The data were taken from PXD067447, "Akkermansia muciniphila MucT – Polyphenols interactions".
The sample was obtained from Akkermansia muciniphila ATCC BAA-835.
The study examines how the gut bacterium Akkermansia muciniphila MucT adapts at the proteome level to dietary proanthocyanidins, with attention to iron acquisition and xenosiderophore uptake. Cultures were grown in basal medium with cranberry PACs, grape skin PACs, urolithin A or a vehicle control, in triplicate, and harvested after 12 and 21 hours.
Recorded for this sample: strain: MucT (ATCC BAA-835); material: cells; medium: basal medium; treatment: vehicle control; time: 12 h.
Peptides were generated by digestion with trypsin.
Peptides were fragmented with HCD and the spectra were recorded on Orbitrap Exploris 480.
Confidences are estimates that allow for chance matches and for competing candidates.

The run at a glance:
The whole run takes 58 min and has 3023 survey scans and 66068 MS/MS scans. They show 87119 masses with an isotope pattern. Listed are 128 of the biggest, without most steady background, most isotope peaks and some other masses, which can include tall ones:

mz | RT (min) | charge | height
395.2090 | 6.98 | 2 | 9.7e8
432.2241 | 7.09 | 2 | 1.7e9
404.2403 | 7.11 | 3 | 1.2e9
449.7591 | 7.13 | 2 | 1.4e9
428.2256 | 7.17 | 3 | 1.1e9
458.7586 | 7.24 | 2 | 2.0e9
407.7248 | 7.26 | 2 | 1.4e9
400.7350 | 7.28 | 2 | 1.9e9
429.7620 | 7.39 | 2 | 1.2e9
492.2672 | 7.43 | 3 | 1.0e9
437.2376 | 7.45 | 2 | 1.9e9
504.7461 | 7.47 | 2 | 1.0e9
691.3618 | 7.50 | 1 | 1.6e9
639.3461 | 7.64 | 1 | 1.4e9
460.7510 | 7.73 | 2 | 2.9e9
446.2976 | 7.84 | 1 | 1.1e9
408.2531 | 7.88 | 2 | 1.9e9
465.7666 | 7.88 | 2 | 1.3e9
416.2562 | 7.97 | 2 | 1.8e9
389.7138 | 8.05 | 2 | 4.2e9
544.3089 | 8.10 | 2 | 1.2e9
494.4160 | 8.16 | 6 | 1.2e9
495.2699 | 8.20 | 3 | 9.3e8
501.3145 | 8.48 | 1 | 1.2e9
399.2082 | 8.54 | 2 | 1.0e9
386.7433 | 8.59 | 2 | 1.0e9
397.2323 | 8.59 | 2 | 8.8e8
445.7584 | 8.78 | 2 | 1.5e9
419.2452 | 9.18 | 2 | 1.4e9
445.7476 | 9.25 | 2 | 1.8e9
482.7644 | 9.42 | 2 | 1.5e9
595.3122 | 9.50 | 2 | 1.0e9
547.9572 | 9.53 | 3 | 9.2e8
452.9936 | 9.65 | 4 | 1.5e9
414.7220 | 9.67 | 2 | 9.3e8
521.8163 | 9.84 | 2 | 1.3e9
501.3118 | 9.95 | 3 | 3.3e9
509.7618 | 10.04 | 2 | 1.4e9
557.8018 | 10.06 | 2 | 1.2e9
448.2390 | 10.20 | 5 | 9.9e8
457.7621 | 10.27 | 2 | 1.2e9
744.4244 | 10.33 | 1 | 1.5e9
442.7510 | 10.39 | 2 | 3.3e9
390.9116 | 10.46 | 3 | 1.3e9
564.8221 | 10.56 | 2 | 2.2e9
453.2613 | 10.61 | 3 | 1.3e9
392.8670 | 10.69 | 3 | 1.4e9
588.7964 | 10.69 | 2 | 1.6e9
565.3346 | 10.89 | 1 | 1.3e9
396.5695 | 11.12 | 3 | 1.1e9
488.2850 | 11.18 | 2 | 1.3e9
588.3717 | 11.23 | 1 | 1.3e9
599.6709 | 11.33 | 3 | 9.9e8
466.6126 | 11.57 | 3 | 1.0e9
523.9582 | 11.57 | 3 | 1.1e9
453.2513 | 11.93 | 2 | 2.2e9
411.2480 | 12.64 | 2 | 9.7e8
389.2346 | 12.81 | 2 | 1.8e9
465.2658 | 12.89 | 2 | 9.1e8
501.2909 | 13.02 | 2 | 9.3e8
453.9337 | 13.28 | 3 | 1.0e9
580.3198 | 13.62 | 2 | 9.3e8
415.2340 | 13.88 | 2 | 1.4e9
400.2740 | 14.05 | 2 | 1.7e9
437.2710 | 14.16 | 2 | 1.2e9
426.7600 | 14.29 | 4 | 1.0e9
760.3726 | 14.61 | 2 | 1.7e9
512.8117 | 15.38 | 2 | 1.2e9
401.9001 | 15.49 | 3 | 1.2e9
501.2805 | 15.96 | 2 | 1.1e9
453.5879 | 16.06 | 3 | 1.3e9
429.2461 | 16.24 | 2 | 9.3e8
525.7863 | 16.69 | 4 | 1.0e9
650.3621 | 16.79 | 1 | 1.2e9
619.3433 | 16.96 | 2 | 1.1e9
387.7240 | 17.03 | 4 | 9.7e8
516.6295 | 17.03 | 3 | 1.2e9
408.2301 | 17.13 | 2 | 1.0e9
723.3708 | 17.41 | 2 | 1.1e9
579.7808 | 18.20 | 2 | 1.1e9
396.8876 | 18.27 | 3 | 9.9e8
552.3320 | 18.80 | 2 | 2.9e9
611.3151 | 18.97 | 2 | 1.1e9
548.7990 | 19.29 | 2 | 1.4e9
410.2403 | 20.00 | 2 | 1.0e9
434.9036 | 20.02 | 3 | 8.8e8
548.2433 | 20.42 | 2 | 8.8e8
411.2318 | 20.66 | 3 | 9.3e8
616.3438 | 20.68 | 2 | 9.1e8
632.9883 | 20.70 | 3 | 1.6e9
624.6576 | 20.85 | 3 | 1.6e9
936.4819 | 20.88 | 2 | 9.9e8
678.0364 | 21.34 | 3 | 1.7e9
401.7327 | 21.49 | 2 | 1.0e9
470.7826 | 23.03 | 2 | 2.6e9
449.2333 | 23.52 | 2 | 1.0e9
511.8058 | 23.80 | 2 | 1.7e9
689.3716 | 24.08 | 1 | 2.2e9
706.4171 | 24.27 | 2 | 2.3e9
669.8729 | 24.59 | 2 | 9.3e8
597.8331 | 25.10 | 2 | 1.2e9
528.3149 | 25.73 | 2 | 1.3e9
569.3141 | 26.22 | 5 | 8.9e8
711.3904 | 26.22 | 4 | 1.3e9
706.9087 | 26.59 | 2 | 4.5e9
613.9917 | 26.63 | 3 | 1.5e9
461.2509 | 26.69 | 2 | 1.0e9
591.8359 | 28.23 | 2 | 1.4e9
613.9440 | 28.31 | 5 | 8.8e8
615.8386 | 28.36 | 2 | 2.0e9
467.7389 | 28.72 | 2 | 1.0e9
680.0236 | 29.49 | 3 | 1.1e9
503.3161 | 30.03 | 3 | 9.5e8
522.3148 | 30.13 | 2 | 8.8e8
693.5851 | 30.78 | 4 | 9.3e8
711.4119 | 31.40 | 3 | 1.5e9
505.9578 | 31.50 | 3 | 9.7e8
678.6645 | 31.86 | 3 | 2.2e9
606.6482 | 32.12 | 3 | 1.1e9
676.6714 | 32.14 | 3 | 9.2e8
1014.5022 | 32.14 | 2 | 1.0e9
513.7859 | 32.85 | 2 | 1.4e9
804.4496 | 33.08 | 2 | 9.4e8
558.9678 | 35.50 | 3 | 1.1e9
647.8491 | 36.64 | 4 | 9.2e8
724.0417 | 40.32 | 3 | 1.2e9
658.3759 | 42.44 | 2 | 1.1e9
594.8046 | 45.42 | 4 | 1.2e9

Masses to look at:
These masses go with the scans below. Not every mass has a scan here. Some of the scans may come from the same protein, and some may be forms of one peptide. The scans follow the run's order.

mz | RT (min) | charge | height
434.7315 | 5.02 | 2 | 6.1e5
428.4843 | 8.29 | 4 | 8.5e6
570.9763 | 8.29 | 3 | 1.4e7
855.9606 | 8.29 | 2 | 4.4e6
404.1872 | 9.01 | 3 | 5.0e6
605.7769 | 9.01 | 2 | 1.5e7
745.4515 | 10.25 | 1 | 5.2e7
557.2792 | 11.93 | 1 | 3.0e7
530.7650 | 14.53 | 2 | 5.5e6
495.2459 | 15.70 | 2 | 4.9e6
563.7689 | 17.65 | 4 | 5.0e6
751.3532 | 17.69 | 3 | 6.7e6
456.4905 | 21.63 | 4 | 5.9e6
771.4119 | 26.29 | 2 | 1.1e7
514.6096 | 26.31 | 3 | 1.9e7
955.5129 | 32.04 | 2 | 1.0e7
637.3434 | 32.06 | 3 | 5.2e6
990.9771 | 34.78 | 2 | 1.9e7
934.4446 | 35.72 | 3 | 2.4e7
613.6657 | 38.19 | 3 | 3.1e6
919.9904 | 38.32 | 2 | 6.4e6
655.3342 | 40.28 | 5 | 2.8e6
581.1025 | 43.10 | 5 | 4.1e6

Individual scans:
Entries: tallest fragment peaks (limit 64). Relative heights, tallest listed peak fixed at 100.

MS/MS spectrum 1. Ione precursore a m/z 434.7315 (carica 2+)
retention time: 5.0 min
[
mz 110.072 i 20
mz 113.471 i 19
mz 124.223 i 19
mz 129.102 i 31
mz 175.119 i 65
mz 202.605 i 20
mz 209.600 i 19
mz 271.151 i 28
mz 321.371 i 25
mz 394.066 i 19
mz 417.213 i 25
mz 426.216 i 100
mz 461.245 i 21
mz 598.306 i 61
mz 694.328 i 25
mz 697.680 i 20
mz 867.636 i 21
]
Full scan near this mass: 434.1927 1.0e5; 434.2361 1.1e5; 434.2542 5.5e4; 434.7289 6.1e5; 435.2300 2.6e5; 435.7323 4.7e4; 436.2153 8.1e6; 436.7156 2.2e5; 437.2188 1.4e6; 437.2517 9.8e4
Putative peptide: NRHSAQR
Match confidence: tentative, 55%
Competing matches: anything else - tentative, 45%
Protein: Putative PAS/PAC sensor protein (Amuc_1516, B2ULF0), if the peptide is right
Labelled peaks: y1 +R 175.119, y4 +SAQ 461.245, y5 +H 598.306, b2 +NR 271.151, b6 694.328, parent-NH3^2 426.216, Imm-H 110.072

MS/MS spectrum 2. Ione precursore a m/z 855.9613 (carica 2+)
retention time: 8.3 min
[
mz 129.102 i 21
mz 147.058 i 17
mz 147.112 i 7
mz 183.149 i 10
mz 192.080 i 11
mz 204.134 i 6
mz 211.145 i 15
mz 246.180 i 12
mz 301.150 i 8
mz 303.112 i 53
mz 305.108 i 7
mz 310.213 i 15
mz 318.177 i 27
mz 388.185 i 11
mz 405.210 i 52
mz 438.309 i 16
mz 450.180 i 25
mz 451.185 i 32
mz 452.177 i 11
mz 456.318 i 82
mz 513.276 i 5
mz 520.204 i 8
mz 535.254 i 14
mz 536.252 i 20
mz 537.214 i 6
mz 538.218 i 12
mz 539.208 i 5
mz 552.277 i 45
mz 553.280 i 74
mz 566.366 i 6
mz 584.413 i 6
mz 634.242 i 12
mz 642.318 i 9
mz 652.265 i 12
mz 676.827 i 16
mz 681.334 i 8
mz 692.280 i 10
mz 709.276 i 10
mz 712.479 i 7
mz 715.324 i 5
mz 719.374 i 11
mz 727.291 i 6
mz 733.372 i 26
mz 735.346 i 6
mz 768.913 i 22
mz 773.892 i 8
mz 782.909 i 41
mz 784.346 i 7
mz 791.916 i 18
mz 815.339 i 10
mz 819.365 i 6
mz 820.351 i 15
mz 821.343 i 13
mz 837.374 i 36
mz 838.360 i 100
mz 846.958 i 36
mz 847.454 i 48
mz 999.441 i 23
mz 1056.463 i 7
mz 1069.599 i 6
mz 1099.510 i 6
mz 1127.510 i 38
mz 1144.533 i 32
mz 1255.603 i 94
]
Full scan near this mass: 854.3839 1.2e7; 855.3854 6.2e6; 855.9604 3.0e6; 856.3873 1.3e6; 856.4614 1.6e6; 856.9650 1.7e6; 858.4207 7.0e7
Putative peptide: VREQENGGEGAKPLVK
Match confidence: confident, 99%
Competing matches: n/a
Protein: FtsX-like permease family protein (Amuc_0334, B2UMW7)
Labelled peaks: y1 +K 147.112, y2 +V 246.180, y4 +PL 456.318, y5 +K 584.413, y7 +GA 712.479, y11 1069.599, b4 513.276, b5 +E 642.318, b9 999.441, b10 +G 1056.463, b11 +A 1127.510, b12 +K 1255.603, b13^2 +P 676.827, b14^2 +L 733.372, b15^2 +V 782.909, y1-H2O 129.102, y4-H2O 438.309, y14-H2O^2 719.374, b15-H2O^2 773.892, a11 1099.510, parent-H2O^2 846.958, parent-NH3^2 847.454, int. PLV 310.213

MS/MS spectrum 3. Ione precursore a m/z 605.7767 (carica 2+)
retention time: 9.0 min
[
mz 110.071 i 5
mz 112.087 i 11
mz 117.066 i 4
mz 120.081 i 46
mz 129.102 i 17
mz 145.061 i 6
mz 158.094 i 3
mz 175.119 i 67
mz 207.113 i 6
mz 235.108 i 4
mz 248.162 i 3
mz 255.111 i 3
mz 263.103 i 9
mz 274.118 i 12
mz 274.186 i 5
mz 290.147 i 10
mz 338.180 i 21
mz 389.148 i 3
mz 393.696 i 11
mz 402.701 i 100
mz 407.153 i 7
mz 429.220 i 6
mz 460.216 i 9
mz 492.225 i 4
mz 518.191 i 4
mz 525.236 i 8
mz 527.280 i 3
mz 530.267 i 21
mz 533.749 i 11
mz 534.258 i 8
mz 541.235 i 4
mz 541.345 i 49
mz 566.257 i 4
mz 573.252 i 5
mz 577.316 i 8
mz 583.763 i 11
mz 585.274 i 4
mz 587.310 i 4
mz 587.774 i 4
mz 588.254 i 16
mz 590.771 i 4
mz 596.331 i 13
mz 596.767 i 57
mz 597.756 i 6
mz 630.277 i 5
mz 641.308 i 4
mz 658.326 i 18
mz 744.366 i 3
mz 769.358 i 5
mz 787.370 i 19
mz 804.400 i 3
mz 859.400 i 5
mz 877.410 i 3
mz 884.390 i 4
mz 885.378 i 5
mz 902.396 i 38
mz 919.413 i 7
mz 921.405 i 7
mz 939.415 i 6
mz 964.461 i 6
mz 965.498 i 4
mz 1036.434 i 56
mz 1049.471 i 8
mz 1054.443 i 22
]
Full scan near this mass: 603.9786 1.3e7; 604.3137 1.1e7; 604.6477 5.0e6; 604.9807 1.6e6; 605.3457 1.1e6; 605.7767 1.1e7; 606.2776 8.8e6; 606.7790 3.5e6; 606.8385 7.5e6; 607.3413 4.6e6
Putative peptide: GSFDEQTRDR
Match confidence: confident, 99%
Competing matches: n/a
Protein: FtsX-like permease family protein (Amuc_0334, B2UMW7)
Labelled peaks: y1 +R 175.119, y2 +D 290.147, y5^2 +QTR 338.180, y6 +E 804.400, y6^2 402.701, y7^2 +D 460.216, y8^2 +F 533.749, b2 +GS 145.061, b4 +FD 407.153, b8 921.405, b9 +D 1036.434, y1-NH3 158.094, y3-NH3 429.220, y4-NH3 530.267, y5-NH3 658.326, y6-NH3 787.370, y6-H2O^2 393.696, y7-NH3 902.396, y8-NH3 1049.471, y8-NH3^2 525.236, b3-H2O 274.118, b4-H2O 389.148, b5-H2O 518.191, a2 117.066, parent-H2O^2 596.767, int. SF-CO 207.113, int. SF 235.108, int. FD 263.103, Imm-R-NH3 112.087, Imm-F 120.081

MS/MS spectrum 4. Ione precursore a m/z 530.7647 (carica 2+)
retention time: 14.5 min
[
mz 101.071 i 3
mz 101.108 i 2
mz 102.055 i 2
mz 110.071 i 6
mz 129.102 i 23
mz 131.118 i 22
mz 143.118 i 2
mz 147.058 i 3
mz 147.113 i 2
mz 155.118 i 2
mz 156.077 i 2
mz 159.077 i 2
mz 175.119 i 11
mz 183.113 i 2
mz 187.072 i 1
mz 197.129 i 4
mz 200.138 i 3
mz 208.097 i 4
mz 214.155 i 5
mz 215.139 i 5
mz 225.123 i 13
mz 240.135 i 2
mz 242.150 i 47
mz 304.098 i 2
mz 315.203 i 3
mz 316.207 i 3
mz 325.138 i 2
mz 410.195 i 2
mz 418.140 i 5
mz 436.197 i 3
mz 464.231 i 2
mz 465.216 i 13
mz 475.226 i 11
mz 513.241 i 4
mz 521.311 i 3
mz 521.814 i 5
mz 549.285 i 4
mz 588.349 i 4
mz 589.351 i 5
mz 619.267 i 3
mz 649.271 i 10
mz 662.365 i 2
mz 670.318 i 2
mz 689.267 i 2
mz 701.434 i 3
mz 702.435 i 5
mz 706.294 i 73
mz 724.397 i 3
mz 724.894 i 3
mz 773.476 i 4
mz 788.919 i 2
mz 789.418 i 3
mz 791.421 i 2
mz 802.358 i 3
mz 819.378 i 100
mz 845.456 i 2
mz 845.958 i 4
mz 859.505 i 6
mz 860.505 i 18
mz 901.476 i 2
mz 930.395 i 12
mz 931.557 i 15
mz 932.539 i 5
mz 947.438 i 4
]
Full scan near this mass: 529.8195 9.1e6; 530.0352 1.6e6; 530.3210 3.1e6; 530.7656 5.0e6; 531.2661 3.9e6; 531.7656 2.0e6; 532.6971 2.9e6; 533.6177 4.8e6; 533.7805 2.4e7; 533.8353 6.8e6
Putative peptide: LQIGC[+71.0371]GNER
Match confidence: fairly confident, 90%
Competing matches: n/a
Protein: FtsX-like permease family protein (Amuc_0334, B2UMW7)
Labelled peaks: y1 +R 175.119, y4 +GNE 475.226, y5 +C[+71.0371] 649.271, y5^2 325.138, y6 +G 706.294, y7 +I 819.378, y7^2 410.195, y8 +Q 947.438, b2 +LQ 242.150, y6-NH3 689.267, y7-NH3 802.358, y8-H2O^2 465.216, b2-NH3 225.123, a2 214.155, Imm-Q 101.071, Imm-E 102.055

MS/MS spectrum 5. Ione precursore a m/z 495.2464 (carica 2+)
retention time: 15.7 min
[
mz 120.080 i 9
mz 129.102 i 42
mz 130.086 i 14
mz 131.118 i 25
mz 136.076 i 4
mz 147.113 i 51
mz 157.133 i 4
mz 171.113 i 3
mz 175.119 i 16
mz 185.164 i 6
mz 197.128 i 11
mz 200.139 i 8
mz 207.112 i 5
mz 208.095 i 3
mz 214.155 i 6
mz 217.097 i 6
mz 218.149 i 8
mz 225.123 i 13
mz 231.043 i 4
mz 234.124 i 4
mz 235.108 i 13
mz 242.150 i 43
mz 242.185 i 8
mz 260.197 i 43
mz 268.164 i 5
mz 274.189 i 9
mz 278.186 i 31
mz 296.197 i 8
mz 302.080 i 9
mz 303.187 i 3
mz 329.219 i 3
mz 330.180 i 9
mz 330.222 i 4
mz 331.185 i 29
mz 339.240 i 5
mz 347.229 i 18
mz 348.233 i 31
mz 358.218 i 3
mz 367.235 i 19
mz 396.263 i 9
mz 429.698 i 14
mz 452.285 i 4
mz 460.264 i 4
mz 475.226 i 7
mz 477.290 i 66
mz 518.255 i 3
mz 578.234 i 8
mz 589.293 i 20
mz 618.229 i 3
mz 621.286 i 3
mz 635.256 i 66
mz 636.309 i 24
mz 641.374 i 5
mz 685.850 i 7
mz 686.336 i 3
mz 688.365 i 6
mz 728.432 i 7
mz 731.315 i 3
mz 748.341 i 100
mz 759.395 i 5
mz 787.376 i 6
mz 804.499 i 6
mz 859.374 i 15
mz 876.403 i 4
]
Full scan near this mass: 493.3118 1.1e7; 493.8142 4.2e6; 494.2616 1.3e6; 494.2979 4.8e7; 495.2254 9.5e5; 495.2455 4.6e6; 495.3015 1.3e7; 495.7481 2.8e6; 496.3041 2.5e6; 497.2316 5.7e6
Relative to scan 4, this peptide measures about 71.04 Da lighter. Shared peaks include scan 4's b2, y1 and y4. Shifted by that mass: that scan's y5 to 578.234, y6 to 635.256, y7 to 748.341, y8 to 876.403.
Putative peptide: LQIGCGNER
Match confidence: confident, 99%
Competing matches: n/a
Protein: FtsX-like permease family protein (Amuc_0334, B2UMW7)
Labelled peaks: y1 +R 175.119, y4 +GNE 475.226, y5 +C 578.234, y6 +G 635.256, y7 +I 748.341, y8 +Q 876.403, b2 +LQ 242.150, b7 686.336, y6-NH3 618.229, y7-NH3 731.315, y8-NH3 859.374, y8-H2O^2 429.698, b2-NH3 225.123, a2 214.155

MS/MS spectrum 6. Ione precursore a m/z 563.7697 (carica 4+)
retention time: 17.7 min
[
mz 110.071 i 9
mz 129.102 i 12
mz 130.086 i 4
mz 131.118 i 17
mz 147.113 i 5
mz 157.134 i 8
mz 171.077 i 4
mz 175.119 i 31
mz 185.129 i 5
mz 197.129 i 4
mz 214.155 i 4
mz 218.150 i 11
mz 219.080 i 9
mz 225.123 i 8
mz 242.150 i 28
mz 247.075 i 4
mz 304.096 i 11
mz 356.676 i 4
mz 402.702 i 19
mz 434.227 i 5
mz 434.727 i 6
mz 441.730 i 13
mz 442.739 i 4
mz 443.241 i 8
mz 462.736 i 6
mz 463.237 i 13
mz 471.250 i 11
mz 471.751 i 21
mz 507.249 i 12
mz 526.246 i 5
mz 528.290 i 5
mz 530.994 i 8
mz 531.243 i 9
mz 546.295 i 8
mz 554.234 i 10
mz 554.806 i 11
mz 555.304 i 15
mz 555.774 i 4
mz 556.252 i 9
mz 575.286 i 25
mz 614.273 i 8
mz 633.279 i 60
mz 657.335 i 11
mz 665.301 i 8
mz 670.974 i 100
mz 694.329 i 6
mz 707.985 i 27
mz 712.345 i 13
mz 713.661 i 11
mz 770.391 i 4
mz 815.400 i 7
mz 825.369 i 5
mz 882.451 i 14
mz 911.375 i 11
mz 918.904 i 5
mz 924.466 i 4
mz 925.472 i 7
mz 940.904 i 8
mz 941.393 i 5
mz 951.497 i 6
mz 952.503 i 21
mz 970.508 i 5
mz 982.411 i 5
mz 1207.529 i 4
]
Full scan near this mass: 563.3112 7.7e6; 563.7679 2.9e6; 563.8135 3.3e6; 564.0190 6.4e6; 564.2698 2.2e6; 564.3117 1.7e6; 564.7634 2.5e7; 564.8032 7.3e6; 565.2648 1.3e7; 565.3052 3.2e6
Putative peptide: LQIGC[+71.0371]GNERGSFDEQTRDR
Match confidence: doubtful, 30%
Competing matches: anything else - leaning, 70%
Protein: FtsX-like permease family protein (Amuc_0334, B2UMW7), if the peptide is right
Labelled peaks: y1 +R 175.119, y6^2 402.702, y14^3 556.252, y15^3 +C[+71.0371] 614.273, y16^3 +G 633.279, y17^3 +I 670.974, y18^3 +Q 713.661, b2 +LQ 242.150, y14-NH3^2 825.369, y16-NH3^2 940.904, b2-NH3 225.123, a2 214.155

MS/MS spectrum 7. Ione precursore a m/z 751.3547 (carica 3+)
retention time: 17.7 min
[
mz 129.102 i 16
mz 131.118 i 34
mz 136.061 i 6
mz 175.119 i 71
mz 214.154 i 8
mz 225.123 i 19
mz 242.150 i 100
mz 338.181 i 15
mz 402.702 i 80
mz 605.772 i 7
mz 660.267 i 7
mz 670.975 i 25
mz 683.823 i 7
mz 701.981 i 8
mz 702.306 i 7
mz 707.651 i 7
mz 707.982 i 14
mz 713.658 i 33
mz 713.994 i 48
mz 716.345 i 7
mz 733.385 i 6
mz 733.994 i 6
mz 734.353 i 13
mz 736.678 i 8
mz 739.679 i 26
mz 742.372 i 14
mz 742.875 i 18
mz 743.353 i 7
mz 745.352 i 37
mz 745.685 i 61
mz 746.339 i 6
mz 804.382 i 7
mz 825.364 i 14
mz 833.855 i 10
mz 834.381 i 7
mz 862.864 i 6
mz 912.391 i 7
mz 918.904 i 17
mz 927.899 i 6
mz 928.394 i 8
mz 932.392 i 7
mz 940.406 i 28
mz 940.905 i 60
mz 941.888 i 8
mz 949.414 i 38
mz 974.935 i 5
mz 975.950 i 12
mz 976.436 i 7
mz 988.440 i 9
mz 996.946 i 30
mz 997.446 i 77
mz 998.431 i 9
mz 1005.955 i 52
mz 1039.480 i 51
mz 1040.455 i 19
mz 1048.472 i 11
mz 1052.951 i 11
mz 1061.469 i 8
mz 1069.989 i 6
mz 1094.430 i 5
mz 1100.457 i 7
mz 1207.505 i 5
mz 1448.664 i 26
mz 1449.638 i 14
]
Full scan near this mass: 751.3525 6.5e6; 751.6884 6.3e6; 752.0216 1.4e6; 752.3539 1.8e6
Putative peptide: LQIGC[+71.0371]GNERGSFDEQTRDR
Match confidence: doubtful, 35%
Competing matches: anything else - leaning, 65%
Protein: FtsX-like permease family protein (Amuc_0334, B2UMW7), if the peptide is right
Labelled peaks: y1 +R 175.119, y5^2 338.181, y6 +E 804.382, y6^2 402.702, y10^2 605.772, y11^2 +R 683.823, y16^2 949.414, y17^2 +I 1005.955, y17^3 670.975, y18^2 +Q 1069.989, y18^3 713.658, b2 +LQ 242.150, b13 1448.664, b18^2 1039.480, y8-H2O 1048.472, y14-NH3^2 825.364, y15-NH3^2 912.391, y16-H2O^2 940.406, y16-NH3^2 940.905, y17-H2O^2 996.946, y17-NH3^2 997.446, y18-NH3^2 1061.469, b2-NH3 225.123, a2 214.154, parent-H2O^3 745.352, parent-NH3^3 745.685, y18^3 isotope 713.994

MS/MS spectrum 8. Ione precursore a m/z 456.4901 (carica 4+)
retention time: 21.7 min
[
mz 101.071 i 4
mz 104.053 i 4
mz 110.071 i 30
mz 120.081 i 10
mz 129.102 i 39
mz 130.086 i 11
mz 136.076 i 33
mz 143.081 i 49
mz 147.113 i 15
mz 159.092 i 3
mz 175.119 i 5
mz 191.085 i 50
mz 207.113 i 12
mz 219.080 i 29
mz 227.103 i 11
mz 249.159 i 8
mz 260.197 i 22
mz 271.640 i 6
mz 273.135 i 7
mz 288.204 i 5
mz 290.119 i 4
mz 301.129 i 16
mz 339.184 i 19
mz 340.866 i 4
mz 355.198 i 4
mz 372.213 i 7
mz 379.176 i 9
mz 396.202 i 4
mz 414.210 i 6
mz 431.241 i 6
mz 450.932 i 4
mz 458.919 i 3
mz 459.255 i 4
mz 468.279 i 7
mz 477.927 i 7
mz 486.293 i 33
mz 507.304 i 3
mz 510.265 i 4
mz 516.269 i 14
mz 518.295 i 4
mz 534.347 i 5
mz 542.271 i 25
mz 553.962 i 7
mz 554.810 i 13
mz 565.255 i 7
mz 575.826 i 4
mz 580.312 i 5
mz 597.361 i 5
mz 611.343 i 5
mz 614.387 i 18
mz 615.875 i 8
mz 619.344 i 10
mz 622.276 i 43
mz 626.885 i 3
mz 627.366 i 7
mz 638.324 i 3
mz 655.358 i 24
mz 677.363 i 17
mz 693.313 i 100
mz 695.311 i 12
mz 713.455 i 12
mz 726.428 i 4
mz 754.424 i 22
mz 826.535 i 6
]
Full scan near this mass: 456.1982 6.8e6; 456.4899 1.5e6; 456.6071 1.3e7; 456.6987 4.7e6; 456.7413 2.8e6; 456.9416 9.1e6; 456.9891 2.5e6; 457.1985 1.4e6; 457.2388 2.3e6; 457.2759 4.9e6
Putative peptide: YLDGHSHVPMRIEIR
Match confidence: confident, 99%
Competing matches: n/a
Protein: Putative PAS/PAC sensor protein (Amuc_1516, B2ULF0)
Labelled peaks: y1 +R 175.119, y2 +I 288.204, y8^2 507.304, y9^2 +H 575.826, y10^2 +S 619.344, y11^3 +H 458.919, y12^3 +G 477.927, y13^3 +D 516.269, y14^3 +L 553.962, a2 249.159, Imm-M 104.053, Imm-H 110.071, Imm-Y 136.076, y11^3 isotope 459.255
Another precursor seems to contribute: HYLQLVKPELK [z=3] - y1 147.113, y2 260.197, b2 301.129, y4 486.293, b4 542.271, y5 614.387, b5 655.358, y6 713.455, b6 754.424, y7 826.535

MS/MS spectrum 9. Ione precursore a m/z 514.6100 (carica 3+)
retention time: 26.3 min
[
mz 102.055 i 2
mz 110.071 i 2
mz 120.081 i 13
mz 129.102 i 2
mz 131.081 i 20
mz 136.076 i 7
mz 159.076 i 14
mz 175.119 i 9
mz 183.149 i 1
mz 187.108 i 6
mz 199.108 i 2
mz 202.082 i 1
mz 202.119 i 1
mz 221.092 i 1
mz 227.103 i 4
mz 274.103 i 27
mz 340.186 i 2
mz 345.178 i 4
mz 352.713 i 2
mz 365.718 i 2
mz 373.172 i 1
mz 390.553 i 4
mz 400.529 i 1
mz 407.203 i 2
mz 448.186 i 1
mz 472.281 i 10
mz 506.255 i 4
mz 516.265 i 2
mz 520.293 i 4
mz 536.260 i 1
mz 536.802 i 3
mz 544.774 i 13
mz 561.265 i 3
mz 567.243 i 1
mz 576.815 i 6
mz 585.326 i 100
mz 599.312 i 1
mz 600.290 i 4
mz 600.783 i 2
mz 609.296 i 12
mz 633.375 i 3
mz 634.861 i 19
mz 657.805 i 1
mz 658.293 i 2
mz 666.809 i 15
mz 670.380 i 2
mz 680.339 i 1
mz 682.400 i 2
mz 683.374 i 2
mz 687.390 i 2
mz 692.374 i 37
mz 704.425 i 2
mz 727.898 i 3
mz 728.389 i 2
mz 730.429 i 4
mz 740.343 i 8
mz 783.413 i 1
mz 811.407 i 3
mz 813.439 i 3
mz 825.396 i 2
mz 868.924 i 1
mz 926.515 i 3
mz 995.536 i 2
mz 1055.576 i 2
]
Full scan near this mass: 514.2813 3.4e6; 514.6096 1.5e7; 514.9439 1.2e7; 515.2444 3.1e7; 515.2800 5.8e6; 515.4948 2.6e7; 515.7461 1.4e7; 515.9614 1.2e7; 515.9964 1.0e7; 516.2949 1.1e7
Putative peptide: SADVPELMARPSLR
Match confidence: confident, 99%
Competing matches: n/a
Protein: FtsX-like permease family protein (Amuc_0334, B2UMW7)
Labelled peaks: y1 +R 175.119, y9^2 536.802, y10^2 +P 585.326, y11^2 +V 634.861, y12^2 +D 692.374, y13^2 +A 727.898, b2 +SA 159.076, b3 +D 274.103, b4 +V 373.172, y6-NH3 682.400, y7-NH3 813.439, y10-NH3^2 576.815, y12-H2O^2 683.374, a2 131.081, a4 345.178, int. PE-CO 199.108, int. PE 227.103, int. PEL 340.186, Imm-E 102.055

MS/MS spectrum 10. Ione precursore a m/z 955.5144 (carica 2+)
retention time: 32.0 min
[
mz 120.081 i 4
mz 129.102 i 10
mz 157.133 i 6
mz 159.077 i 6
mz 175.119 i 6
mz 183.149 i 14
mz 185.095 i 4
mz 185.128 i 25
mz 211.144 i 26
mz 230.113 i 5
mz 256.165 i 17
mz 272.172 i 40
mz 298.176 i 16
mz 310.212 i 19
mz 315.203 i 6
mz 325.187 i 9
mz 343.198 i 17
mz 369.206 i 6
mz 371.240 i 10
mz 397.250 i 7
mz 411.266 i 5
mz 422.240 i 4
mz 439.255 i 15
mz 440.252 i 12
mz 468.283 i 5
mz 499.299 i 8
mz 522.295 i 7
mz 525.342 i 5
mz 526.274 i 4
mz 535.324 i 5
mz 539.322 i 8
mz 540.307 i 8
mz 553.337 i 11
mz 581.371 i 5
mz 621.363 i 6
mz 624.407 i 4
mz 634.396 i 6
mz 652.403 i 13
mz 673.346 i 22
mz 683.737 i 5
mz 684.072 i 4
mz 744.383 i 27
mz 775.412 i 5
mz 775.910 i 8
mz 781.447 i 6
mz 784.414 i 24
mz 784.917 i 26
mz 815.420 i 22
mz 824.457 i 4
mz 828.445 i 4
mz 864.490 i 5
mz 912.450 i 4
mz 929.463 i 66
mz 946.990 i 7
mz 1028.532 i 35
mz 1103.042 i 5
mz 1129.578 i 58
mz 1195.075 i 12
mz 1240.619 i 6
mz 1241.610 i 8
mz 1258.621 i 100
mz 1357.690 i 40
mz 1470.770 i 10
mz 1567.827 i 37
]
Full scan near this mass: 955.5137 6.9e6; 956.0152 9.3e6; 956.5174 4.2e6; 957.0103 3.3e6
Putative peptide: LAASPLVETVNAAC[+71.0371]QVPR
Match confidence: fairly confident, 90%
Competing matches: n/a
Protein: FtsX-like permease family protein (Amuc_0334, B2UMW7)
Labelled peaks: y1 +R 175.119, y2 +P 272.172, y3 +V 371.240, y4 +Q 499.299, y5 +C[+71.0371] 673.346, y6 +A 744.383, y7 +A 815.420, y8 +N 929.463, y9 +V 1028.532, y10 +T 1129.578, y11 +E 1258.621, y12 +V 1357.690, y13 +L 1470.770, y14 +P 1567.827, y14^2 784.414, b2 +LA 185.128, b3 +A 256.165, b4 +S 343.198, b5 +P 440.252, b6 +L 553.337, b7 +V 652.403, b8 +E 781.447, y11-H2O 1240.619, y14-H2O^2 775.412, y14-NH3^2 775.910, b4-H2O 325.187, b5-H2O 422.240, b6-H2O 535.324, b7-H2O 634.396, b9-H2O 864.490, a2 157.133, a4 315.203, a6 525.342, a7 624.407, parent-NH3^2 946.990, int. AS 159.077, int. PL-CO 183.149, int. PL 211.144, int. AAS 230.113, int. SPL 298.176, int. PLV 310.212, int. PLVE 439.255, int. PLVET 540.307, y14^2 isotope 784.917

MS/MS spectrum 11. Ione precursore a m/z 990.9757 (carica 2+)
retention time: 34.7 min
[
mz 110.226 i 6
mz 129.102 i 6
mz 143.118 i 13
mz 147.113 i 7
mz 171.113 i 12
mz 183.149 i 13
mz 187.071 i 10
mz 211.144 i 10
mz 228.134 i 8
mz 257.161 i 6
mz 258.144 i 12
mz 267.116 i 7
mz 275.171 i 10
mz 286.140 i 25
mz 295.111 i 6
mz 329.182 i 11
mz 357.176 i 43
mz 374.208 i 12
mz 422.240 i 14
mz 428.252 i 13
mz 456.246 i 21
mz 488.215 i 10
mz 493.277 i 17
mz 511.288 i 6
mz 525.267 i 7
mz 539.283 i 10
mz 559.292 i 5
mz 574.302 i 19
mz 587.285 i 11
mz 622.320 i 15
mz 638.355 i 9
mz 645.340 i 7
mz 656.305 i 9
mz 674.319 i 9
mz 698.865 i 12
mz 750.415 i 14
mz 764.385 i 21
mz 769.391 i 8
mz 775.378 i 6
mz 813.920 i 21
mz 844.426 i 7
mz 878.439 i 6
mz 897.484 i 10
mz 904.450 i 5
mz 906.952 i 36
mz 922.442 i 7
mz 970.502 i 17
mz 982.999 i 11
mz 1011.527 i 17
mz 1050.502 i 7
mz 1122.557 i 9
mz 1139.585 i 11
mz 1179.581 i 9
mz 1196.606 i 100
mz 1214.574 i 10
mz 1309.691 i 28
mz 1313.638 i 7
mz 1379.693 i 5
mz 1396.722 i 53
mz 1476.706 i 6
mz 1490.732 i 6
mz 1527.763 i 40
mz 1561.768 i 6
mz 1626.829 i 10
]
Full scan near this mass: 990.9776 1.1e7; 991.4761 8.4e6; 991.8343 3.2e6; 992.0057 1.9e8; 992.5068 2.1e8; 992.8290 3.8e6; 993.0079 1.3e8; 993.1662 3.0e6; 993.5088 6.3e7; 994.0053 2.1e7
Putative peptide: MYPIYVDEPDIAPAQMK
Match confidence: leaning, 70%
Competing matches: MYPIYVDEPDIAPAMQK - doubtful, 20%
Protein: FtsX-like permease family protein (Amuc_0334, B2UMW7), if the peptide is right
Labelled peaks (best match): y1 +K 147.113, y5 574.302, y6 +A 645.340, y9 +PDI 970.502, y11 +DE 1214.574, y12 +V 1313.638, y13 +Y 1476.706, b2 +MY 295.111, y1-H2O 129.102, a2 267.116

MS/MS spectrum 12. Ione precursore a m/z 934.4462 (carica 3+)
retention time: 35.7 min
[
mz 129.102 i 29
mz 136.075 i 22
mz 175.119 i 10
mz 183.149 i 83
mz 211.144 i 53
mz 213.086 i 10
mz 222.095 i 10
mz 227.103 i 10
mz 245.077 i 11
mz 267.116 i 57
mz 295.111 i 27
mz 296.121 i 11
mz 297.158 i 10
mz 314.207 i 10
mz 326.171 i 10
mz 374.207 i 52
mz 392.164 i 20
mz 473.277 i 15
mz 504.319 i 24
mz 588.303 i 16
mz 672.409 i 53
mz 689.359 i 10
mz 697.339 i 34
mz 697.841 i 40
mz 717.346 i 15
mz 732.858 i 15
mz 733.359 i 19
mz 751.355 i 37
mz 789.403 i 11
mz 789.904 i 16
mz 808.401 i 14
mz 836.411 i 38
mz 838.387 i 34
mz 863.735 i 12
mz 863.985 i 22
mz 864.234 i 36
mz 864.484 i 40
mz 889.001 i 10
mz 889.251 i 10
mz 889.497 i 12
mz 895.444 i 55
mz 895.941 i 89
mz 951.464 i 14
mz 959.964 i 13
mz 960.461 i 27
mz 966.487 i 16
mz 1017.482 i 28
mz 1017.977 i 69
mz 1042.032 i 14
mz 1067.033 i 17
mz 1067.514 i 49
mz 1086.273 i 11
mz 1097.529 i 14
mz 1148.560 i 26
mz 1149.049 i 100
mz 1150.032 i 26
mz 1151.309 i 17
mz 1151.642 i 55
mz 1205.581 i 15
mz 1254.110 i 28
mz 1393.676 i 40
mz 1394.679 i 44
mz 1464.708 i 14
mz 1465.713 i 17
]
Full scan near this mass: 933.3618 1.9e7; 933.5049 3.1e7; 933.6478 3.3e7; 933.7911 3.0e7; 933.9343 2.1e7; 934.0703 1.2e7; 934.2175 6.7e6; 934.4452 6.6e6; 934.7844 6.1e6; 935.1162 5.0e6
Putative peptide: MYPIYVDEPDIAPAQ[+0.9840]MKSPGFSGMR
Match confidence: fairly confident, 85%
Competing matches: anything else - doubtful, 15%
Protein: FtsX-like permease family protein (Amuc_0334, B2UMW7)
Labelled peaks: y1 +R 175.119, y7 751.355, y8 +S 838.387, y9 +K 966.487, y10 +M 1097.529, y13 +PAQ[+0.9840] 1394.679, y13^2 697.841, y14 +A 1465.713, y14^2 733.359, y15^2 +I 789.904, y17^2 +PD 895.941, y18^2 +E 960.461, y19^2 +D 1017.977, y20^2 +V 1067.514, y21^2 +Y 1149.049, y22^2 +I 1205.581, y23^2 +P 1254.110, y23^3 836.411, b2 +MY 295.111, b3 +P 392.164, y18-H2O^2 951.464, b18-NH3^2 1017.482, a2 267.116, int. PI-CO 183.149, int. PI 211.144, int. EP 227.103, int. DE 245.077, int. PDI 326.171, int. YPI 374.207, int. PIYV 473.277, Imm-Y 136.075

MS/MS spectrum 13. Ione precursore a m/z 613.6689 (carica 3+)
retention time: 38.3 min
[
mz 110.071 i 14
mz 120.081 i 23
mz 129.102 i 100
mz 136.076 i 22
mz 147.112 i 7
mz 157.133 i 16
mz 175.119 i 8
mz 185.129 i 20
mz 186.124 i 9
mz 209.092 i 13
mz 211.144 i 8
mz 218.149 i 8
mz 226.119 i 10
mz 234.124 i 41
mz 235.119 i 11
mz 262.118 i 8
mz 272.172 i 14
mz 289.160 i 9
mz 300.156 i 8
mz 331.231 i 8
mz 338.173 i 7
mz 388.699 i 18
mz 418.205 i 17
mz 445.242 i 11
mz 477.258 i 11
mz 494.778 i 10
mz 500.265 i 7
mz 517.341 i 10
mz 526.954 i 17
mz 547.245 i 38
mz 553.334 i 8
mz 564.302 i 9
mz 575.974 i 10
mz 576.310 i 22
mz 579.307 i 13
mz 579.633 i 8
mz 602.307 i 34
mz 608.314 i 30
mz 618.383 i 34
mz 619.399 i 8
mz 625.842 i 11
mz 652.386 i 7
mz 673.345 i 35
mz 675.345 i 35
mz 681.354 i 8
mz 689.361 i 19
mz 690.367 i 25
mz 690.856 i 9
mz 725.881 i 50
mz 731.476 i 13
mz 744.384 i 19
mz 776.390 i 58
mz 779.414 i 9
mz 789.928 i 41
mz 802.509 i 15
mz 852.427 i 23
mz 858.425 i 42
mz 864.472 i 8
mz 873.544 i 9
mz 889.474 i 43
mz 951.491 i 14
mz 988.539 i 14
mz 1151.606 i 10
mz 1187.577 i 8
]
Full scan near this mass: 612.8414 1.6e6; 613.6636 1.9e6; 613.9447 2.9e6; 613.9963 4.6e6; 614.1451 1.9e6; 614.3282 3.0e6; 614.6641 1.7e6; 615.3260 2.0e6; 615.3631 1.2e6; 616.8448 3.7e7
Relative to scan 10, the neutral mass is about 71.03 Da lighter. Shared peaks include scan 10's b2, b6, y1 and y2. Shifted by that mass: that scan's y5 to 602.307, y6 to 673.345, y7 to 744.384, y8 to 858.425, y11 to 1187.577.
Putative peptide: LAASPLVETVNAACQVPR
Match confidence: confident, 99%
Competing matches: n/a
Protein: FtsX-like permease family protein (Amuc_0334, B2UMW7)
Labelled peaks: y1 +R 175.119, y2 +P 272.172, y3^2 +V 186.124, y5 +CQ 602.307, y6 +A 673.345, y7 +A 744.384, y8 +N 858.425, y11 +ETV 1187.577, y17^3 575.974, b2 +LA 185.129, b6 553.334, a2 157.133
Another precursor seems to contribute: NFKAEVYVLTKEEGGR [z=3] - b2 262.118, y3 289.160, y4 418.205, y5 547.245, y6 675.345, b6 689.361, y7 776.390, b7 852.427, y8 889.474, b8 951.491, y9 988.539, y10 1151.606

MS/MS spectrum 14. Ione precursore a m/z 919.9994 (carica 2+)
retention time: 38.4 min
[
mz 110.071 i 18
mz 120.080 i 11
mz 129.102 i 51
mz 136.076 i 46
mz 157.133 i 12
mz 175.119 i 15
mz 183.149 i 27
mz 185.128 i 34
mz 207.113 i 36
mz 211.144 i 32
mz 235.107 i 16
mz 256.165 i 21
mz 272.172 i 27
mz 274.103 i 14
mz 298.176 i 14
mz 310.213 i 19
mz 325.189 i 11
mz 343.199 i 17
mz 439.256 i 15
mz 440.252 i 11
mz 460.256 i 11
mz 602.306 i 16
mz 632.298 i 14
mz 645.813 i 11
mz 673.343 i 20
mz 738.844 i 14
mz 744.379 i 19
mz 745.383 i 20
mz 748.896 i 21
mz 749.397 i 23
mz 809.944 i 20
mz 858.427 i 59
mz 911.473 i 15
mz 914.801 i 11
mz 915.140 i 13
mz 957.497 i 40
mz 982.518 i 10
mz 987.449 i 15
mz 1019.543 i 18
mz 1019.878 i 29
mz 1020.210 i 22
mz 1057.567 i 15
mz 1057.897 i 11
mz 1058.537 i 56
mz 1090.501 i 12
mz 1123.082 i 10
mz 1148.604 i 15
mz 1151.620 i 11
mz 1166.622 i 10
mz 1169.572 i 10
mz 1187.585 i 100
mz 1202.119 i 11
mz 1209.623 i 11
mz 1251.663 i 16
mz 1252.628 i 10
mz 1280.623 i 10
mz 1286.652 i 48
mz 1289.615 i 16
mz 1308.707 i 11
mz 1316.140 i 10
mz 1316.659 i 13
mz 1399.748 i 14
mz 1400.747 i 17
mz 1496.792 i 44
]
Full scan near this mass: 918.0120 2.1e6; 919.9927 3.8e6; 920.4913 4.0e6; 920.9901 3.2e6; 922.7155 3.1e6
Same neutral mass as scan 13, at another charge and at about the same time. Shared peaks include that scan's b2, y1, y2, y5, y6, y7, y8 and y11.
Putative peptide: LAASPLVETVNAACQVPR
Match confidence: confident, 99%
Competing matches: n/a
Protein: FtsX-like permease family protein (Amuc_0334, B2UMW7)
Labelled peaks: y1 +R 175.119, y2 +P 272.172, y5 +CQV 602.306, y6 +A 673.343, y7 +A 744.379, y8 +N 858.427, y9 +V 957.497, y10 +T 1058.537, y11 +E 1187.585, y12 +V 1286.652, y13 +L 1399.748, y14 +P 1496.792, y14^2 748.896, b2 +LA 185.128, b3 +A 256.165, b4 +S 343.199, b5 +P 440.252, y11-H2O 1169.572, b4-H2O 325.189, a2 157.133, parent-NH3^2 911.473, int. PL-CO 183.149, int. PL 211.144, int. SPL 298.176, int. PLV 310.213, int. PLVE 439.256, y14^2 isotope 749.397, y13 isotope 1400.747

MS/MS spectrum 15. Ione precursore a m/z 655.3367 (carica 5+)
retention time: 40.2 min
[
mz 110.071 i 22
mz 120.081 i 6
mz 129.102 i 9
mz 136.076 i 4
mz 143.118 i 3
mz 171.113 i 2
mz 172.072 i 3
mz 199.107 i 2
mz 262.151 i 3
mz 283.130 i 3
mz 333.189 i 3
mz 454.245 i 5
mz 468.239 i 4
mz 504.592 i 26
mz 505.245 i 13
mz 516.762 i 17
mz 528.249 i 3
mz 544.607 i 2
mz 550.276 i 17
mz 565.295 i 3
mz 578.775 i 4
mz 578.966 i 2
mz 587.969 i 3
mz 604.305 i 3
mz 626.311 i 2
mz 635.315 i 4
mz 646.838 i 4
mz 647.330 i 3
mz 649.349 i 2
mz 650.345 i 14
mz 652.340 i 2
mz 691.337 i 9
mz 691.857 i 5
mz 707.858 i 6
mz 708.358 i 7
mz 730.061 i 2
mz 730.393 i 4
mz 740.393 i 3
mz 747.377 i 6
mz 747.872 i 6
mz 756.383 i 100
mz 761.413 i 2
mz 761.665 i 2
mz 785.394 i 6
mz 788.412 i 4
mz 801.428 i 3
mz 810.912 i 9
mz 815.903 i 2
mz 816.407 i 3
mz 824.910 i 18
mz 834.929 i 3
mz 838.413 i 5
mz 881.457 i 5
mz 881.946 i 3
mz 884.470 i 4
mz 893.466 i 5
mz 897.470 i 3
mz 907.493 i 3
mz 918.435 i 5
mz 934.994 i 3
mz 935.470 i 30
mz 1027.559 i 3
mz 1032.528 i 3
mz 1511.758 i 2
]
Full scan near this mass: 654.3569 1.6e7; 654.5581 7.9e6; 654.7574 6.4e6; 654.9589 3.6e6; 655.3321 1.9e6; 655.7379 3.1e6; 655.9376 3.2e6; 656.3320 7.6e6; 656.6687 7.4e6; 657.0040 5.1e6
Putative peptide: AAEDRDLFHTLIEHIPDSIYFKNRESR
Match confidence: fairly confident, 90%
Competing matches: n/a
Protein: Putative PAS/PAC sensor protein (Amuc_1516, B2ULF0)
Labelled peaks: y2 +SR 262.151, y10^2 650.345, y11^2 +D 707.858, b8 918.435, b9^2 +H 528.249, b10^2 +T 578.775, b11^2 +L 635.315, b12^2 +I 691.857, b13 +E 1511.758, b13^2 756.383, b13^3 504.592, b14^2 +H 824.910, b15^2 +I 881.457, b15^3 587.969, b11-H2O^2 626.311, b13-H2O^2 747.377, b13-NH3^2 747.872, b14-H2O^2 815.903, Imm-H 110.071, Imm-F 120.081, Imm-Y 136.076, y11^2 isotope 708.358, b14-H2O^2 isotope 816.407
Another precursor seems to contribute: FILHYNFPPFSVGDTGR [z=3] - y3 333.189, y6 604.305, y7 691.337, b6 788.412, b8 1032.528

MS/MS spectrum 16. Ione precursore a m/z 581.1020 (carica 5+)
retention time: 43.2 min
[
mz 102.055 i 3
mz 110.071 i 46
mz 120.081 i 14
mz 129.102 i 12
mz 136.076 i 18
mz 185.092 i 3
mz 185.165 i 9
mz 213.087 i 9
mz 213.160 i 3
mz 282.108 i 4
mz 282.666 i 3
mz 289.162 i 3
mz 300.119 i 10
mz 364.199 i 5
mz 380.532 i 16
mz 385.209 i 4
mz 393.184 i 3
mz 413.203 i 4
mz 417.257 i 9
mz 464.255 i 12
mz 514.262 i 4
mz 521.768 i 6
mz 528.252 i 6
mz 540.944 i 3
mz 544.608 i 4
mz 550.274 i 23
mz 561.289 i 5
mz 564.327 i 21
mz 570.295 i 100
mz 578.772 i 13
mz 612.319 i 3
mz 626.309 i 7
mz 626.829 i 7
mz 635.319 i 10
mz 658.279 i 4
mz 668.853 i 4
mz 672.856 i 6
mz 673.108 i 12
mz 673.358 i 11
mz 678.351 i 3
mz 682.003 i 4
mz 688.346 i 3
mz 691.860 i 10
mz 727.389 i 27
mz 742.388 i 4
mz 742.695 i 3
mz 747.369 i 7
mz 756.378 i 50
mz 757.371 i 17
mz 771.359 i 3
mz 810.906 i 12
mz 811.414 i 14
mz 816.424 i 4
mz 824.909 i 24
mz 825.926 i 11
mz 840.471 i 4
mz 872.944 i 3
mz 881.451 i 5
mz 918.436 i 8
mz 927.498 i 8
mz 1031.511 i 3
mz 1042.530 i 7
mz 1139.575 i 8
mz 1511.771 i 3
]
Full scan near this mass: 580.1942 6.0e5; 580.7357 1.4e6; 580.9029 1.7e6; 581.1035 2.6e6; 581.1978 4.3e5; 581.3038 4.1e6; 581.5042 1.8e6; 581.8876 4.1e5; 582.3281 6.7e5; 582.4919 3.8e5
Putative peptide: AAEDRDLFHTLIEHIPDSIYFKNR as its M+1 isotope
Match confidence: confident, 99%
Competing matches: n/a
Protein: Putative PAS/PAC sensor protein (Amuc_1516, B2ULF0)
Labelled peaks: y2 +NR 289.162, y3 +K 417.257, y4 +F 564.327, y4^2 282.666, y5 +Y 727.389, y5^2 364.199, y6 +I 840.471, y7 +S 927.498, y7^2 464.255, y8 +D 1042.530, y8^2 521.768, y9 +P 1139.575, y9^2 570.295, y9^3 380.532, y10^2 +I 626.829, y13^2 +IEH 816.424, b6 658.279, b7 +L 771.359, b8 +F 918.436, b9^2 +H 528.252, b10^2 +T 578.772, b11^2 +L 635.319, b12^2 +I 691.860, b13 +E 1511.771, b13^2 756.378, b14^2 +H 824.909, b14^3 550.274, b15^2 +I 881.451, y9-H2O^2 561.289, b11-H2O^2 626.309, b13-H2O^2 747.369, b15-NH3^2 872.944, int. PD-CO 185.092, int. PD 213.087, int. PDS-H2O 282.108, int. PDS 300.119, int. IPDS 413.203, Imm-E 102.055, Imm-H 110.071, Imm-F 120.081, Imm-Y 136.076

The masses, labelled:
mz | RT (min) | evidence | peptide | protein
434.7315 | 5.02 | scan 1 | NRHSAQR (uncertain) | Putative PAS/PAC sensor protein (B2ULF0), if the peptide is right
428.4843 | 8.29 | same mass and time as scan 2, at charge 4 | VREQENGGEGAKPLVK | FtsX-like permease family protein (B2UMW7)
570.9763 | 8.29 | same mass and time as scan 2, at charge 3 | VREQENGGEGAKPLVK | FtsX-like permease family protein (B2UMW7)
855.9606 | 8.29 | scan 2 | VREQENGGEGAKPLVK | FtsX-like permease family protein (B2UMW7)
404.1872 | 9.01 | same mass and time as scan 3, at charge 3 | GSFDEQTRDR | FtsX-like permease family protein (B2UMW7)
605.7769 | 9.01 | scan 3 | GSFDEQTRDR | FtsX-like permease family protein (B2UMW7)
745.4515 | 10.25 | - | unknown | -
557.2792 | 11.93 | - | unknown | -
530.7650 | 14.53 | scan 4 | LQIGC[+71.0371]GNER | FtsX-like permease family protein (B2UMW7)
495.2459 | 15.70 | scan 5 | LQIGCGNER | FtsX-like permease family protein (B2UMW7)
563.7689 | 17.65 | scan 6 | LQIGC[+71.0371]GNERGSFDEQTRDR (only a guess) | FtsX-like permease family protein (B2UMW7), if the peptide is right
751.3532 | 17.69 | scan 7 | LQIGC[+71.0371]GNERGSFDEQTRDR (only a guess) | FtsX-like permease family protein (B2UMW7), if the peptide is right
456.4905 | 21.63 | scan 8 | YLDGHSHVPMRIEIR | Putative PAS/PAC sensor protein (B2ULF0)
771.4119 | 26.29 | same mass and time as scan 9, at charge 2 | SADVPELMARPSLR | FtsX-like permease family protein (B2UMW7)
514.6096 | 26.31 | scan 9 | SADVPELMARPSLR | FtsX-like permease family protein (B2UMW7)
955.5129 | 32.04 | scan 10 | LAASPLVETVNAAC[+71.0371]QVPR | FtsX-like permease family protein (B2UMW7)
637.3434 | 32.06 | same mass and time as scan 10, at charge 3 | LAASPLVETVNAAC[+71.0371]QVPR | FtsX-like permease family protein (B2UMW7)
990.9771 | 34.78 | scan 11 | MYPIYVDEPDIAPAQMK (uncertain) | FtsX-like permease family protein (B2UMW7), if the peptide is right
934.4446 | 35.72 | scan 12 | MYPIYVDEPDIAPAQ[+0.9840]MKSPGFSGMR | FtsX-like permease family protein (B2UMW7)
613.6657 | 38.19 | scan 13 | LAASPLVETVNAACQVPR | FtsX-like permease family protein (B2UMW7)
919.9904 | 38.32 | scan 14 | LAASPLVETVNAACQVPR | FtsX-like permease family protein (B2UMW7)
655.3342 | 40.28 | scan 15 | AAEDRDLFHTLIEHIPDSIYFKNRESR | Putative PAS/PAC sensor protein (B2ULF0)
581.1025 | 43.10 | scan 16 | AAEDRDLFHTLIEHIPDSIYFKNR as its M+1 isotope | Putative PAS/PAC sensor protein (B2ULF0)

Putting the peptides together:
- Scans 2, 3, 4, 5, 9, 10, 12, 13 and 14: 6 peptides of FtsX-like permease family protein (Amuc_0334, B2UMW7). These scans cover residues 88-124, 558-571, 575-599 and 771-786 of its 941 residues. Scans 6, 7 and 11 may belong here too.
- Scans 8, 15 and 16: 3 peptides of Putative PAS/PAC sensor protein (Amuc_1516, B2ULF0). These scans cover residues 84-98 and 144-170 of its 545 residues. Scan 1 may belong here too.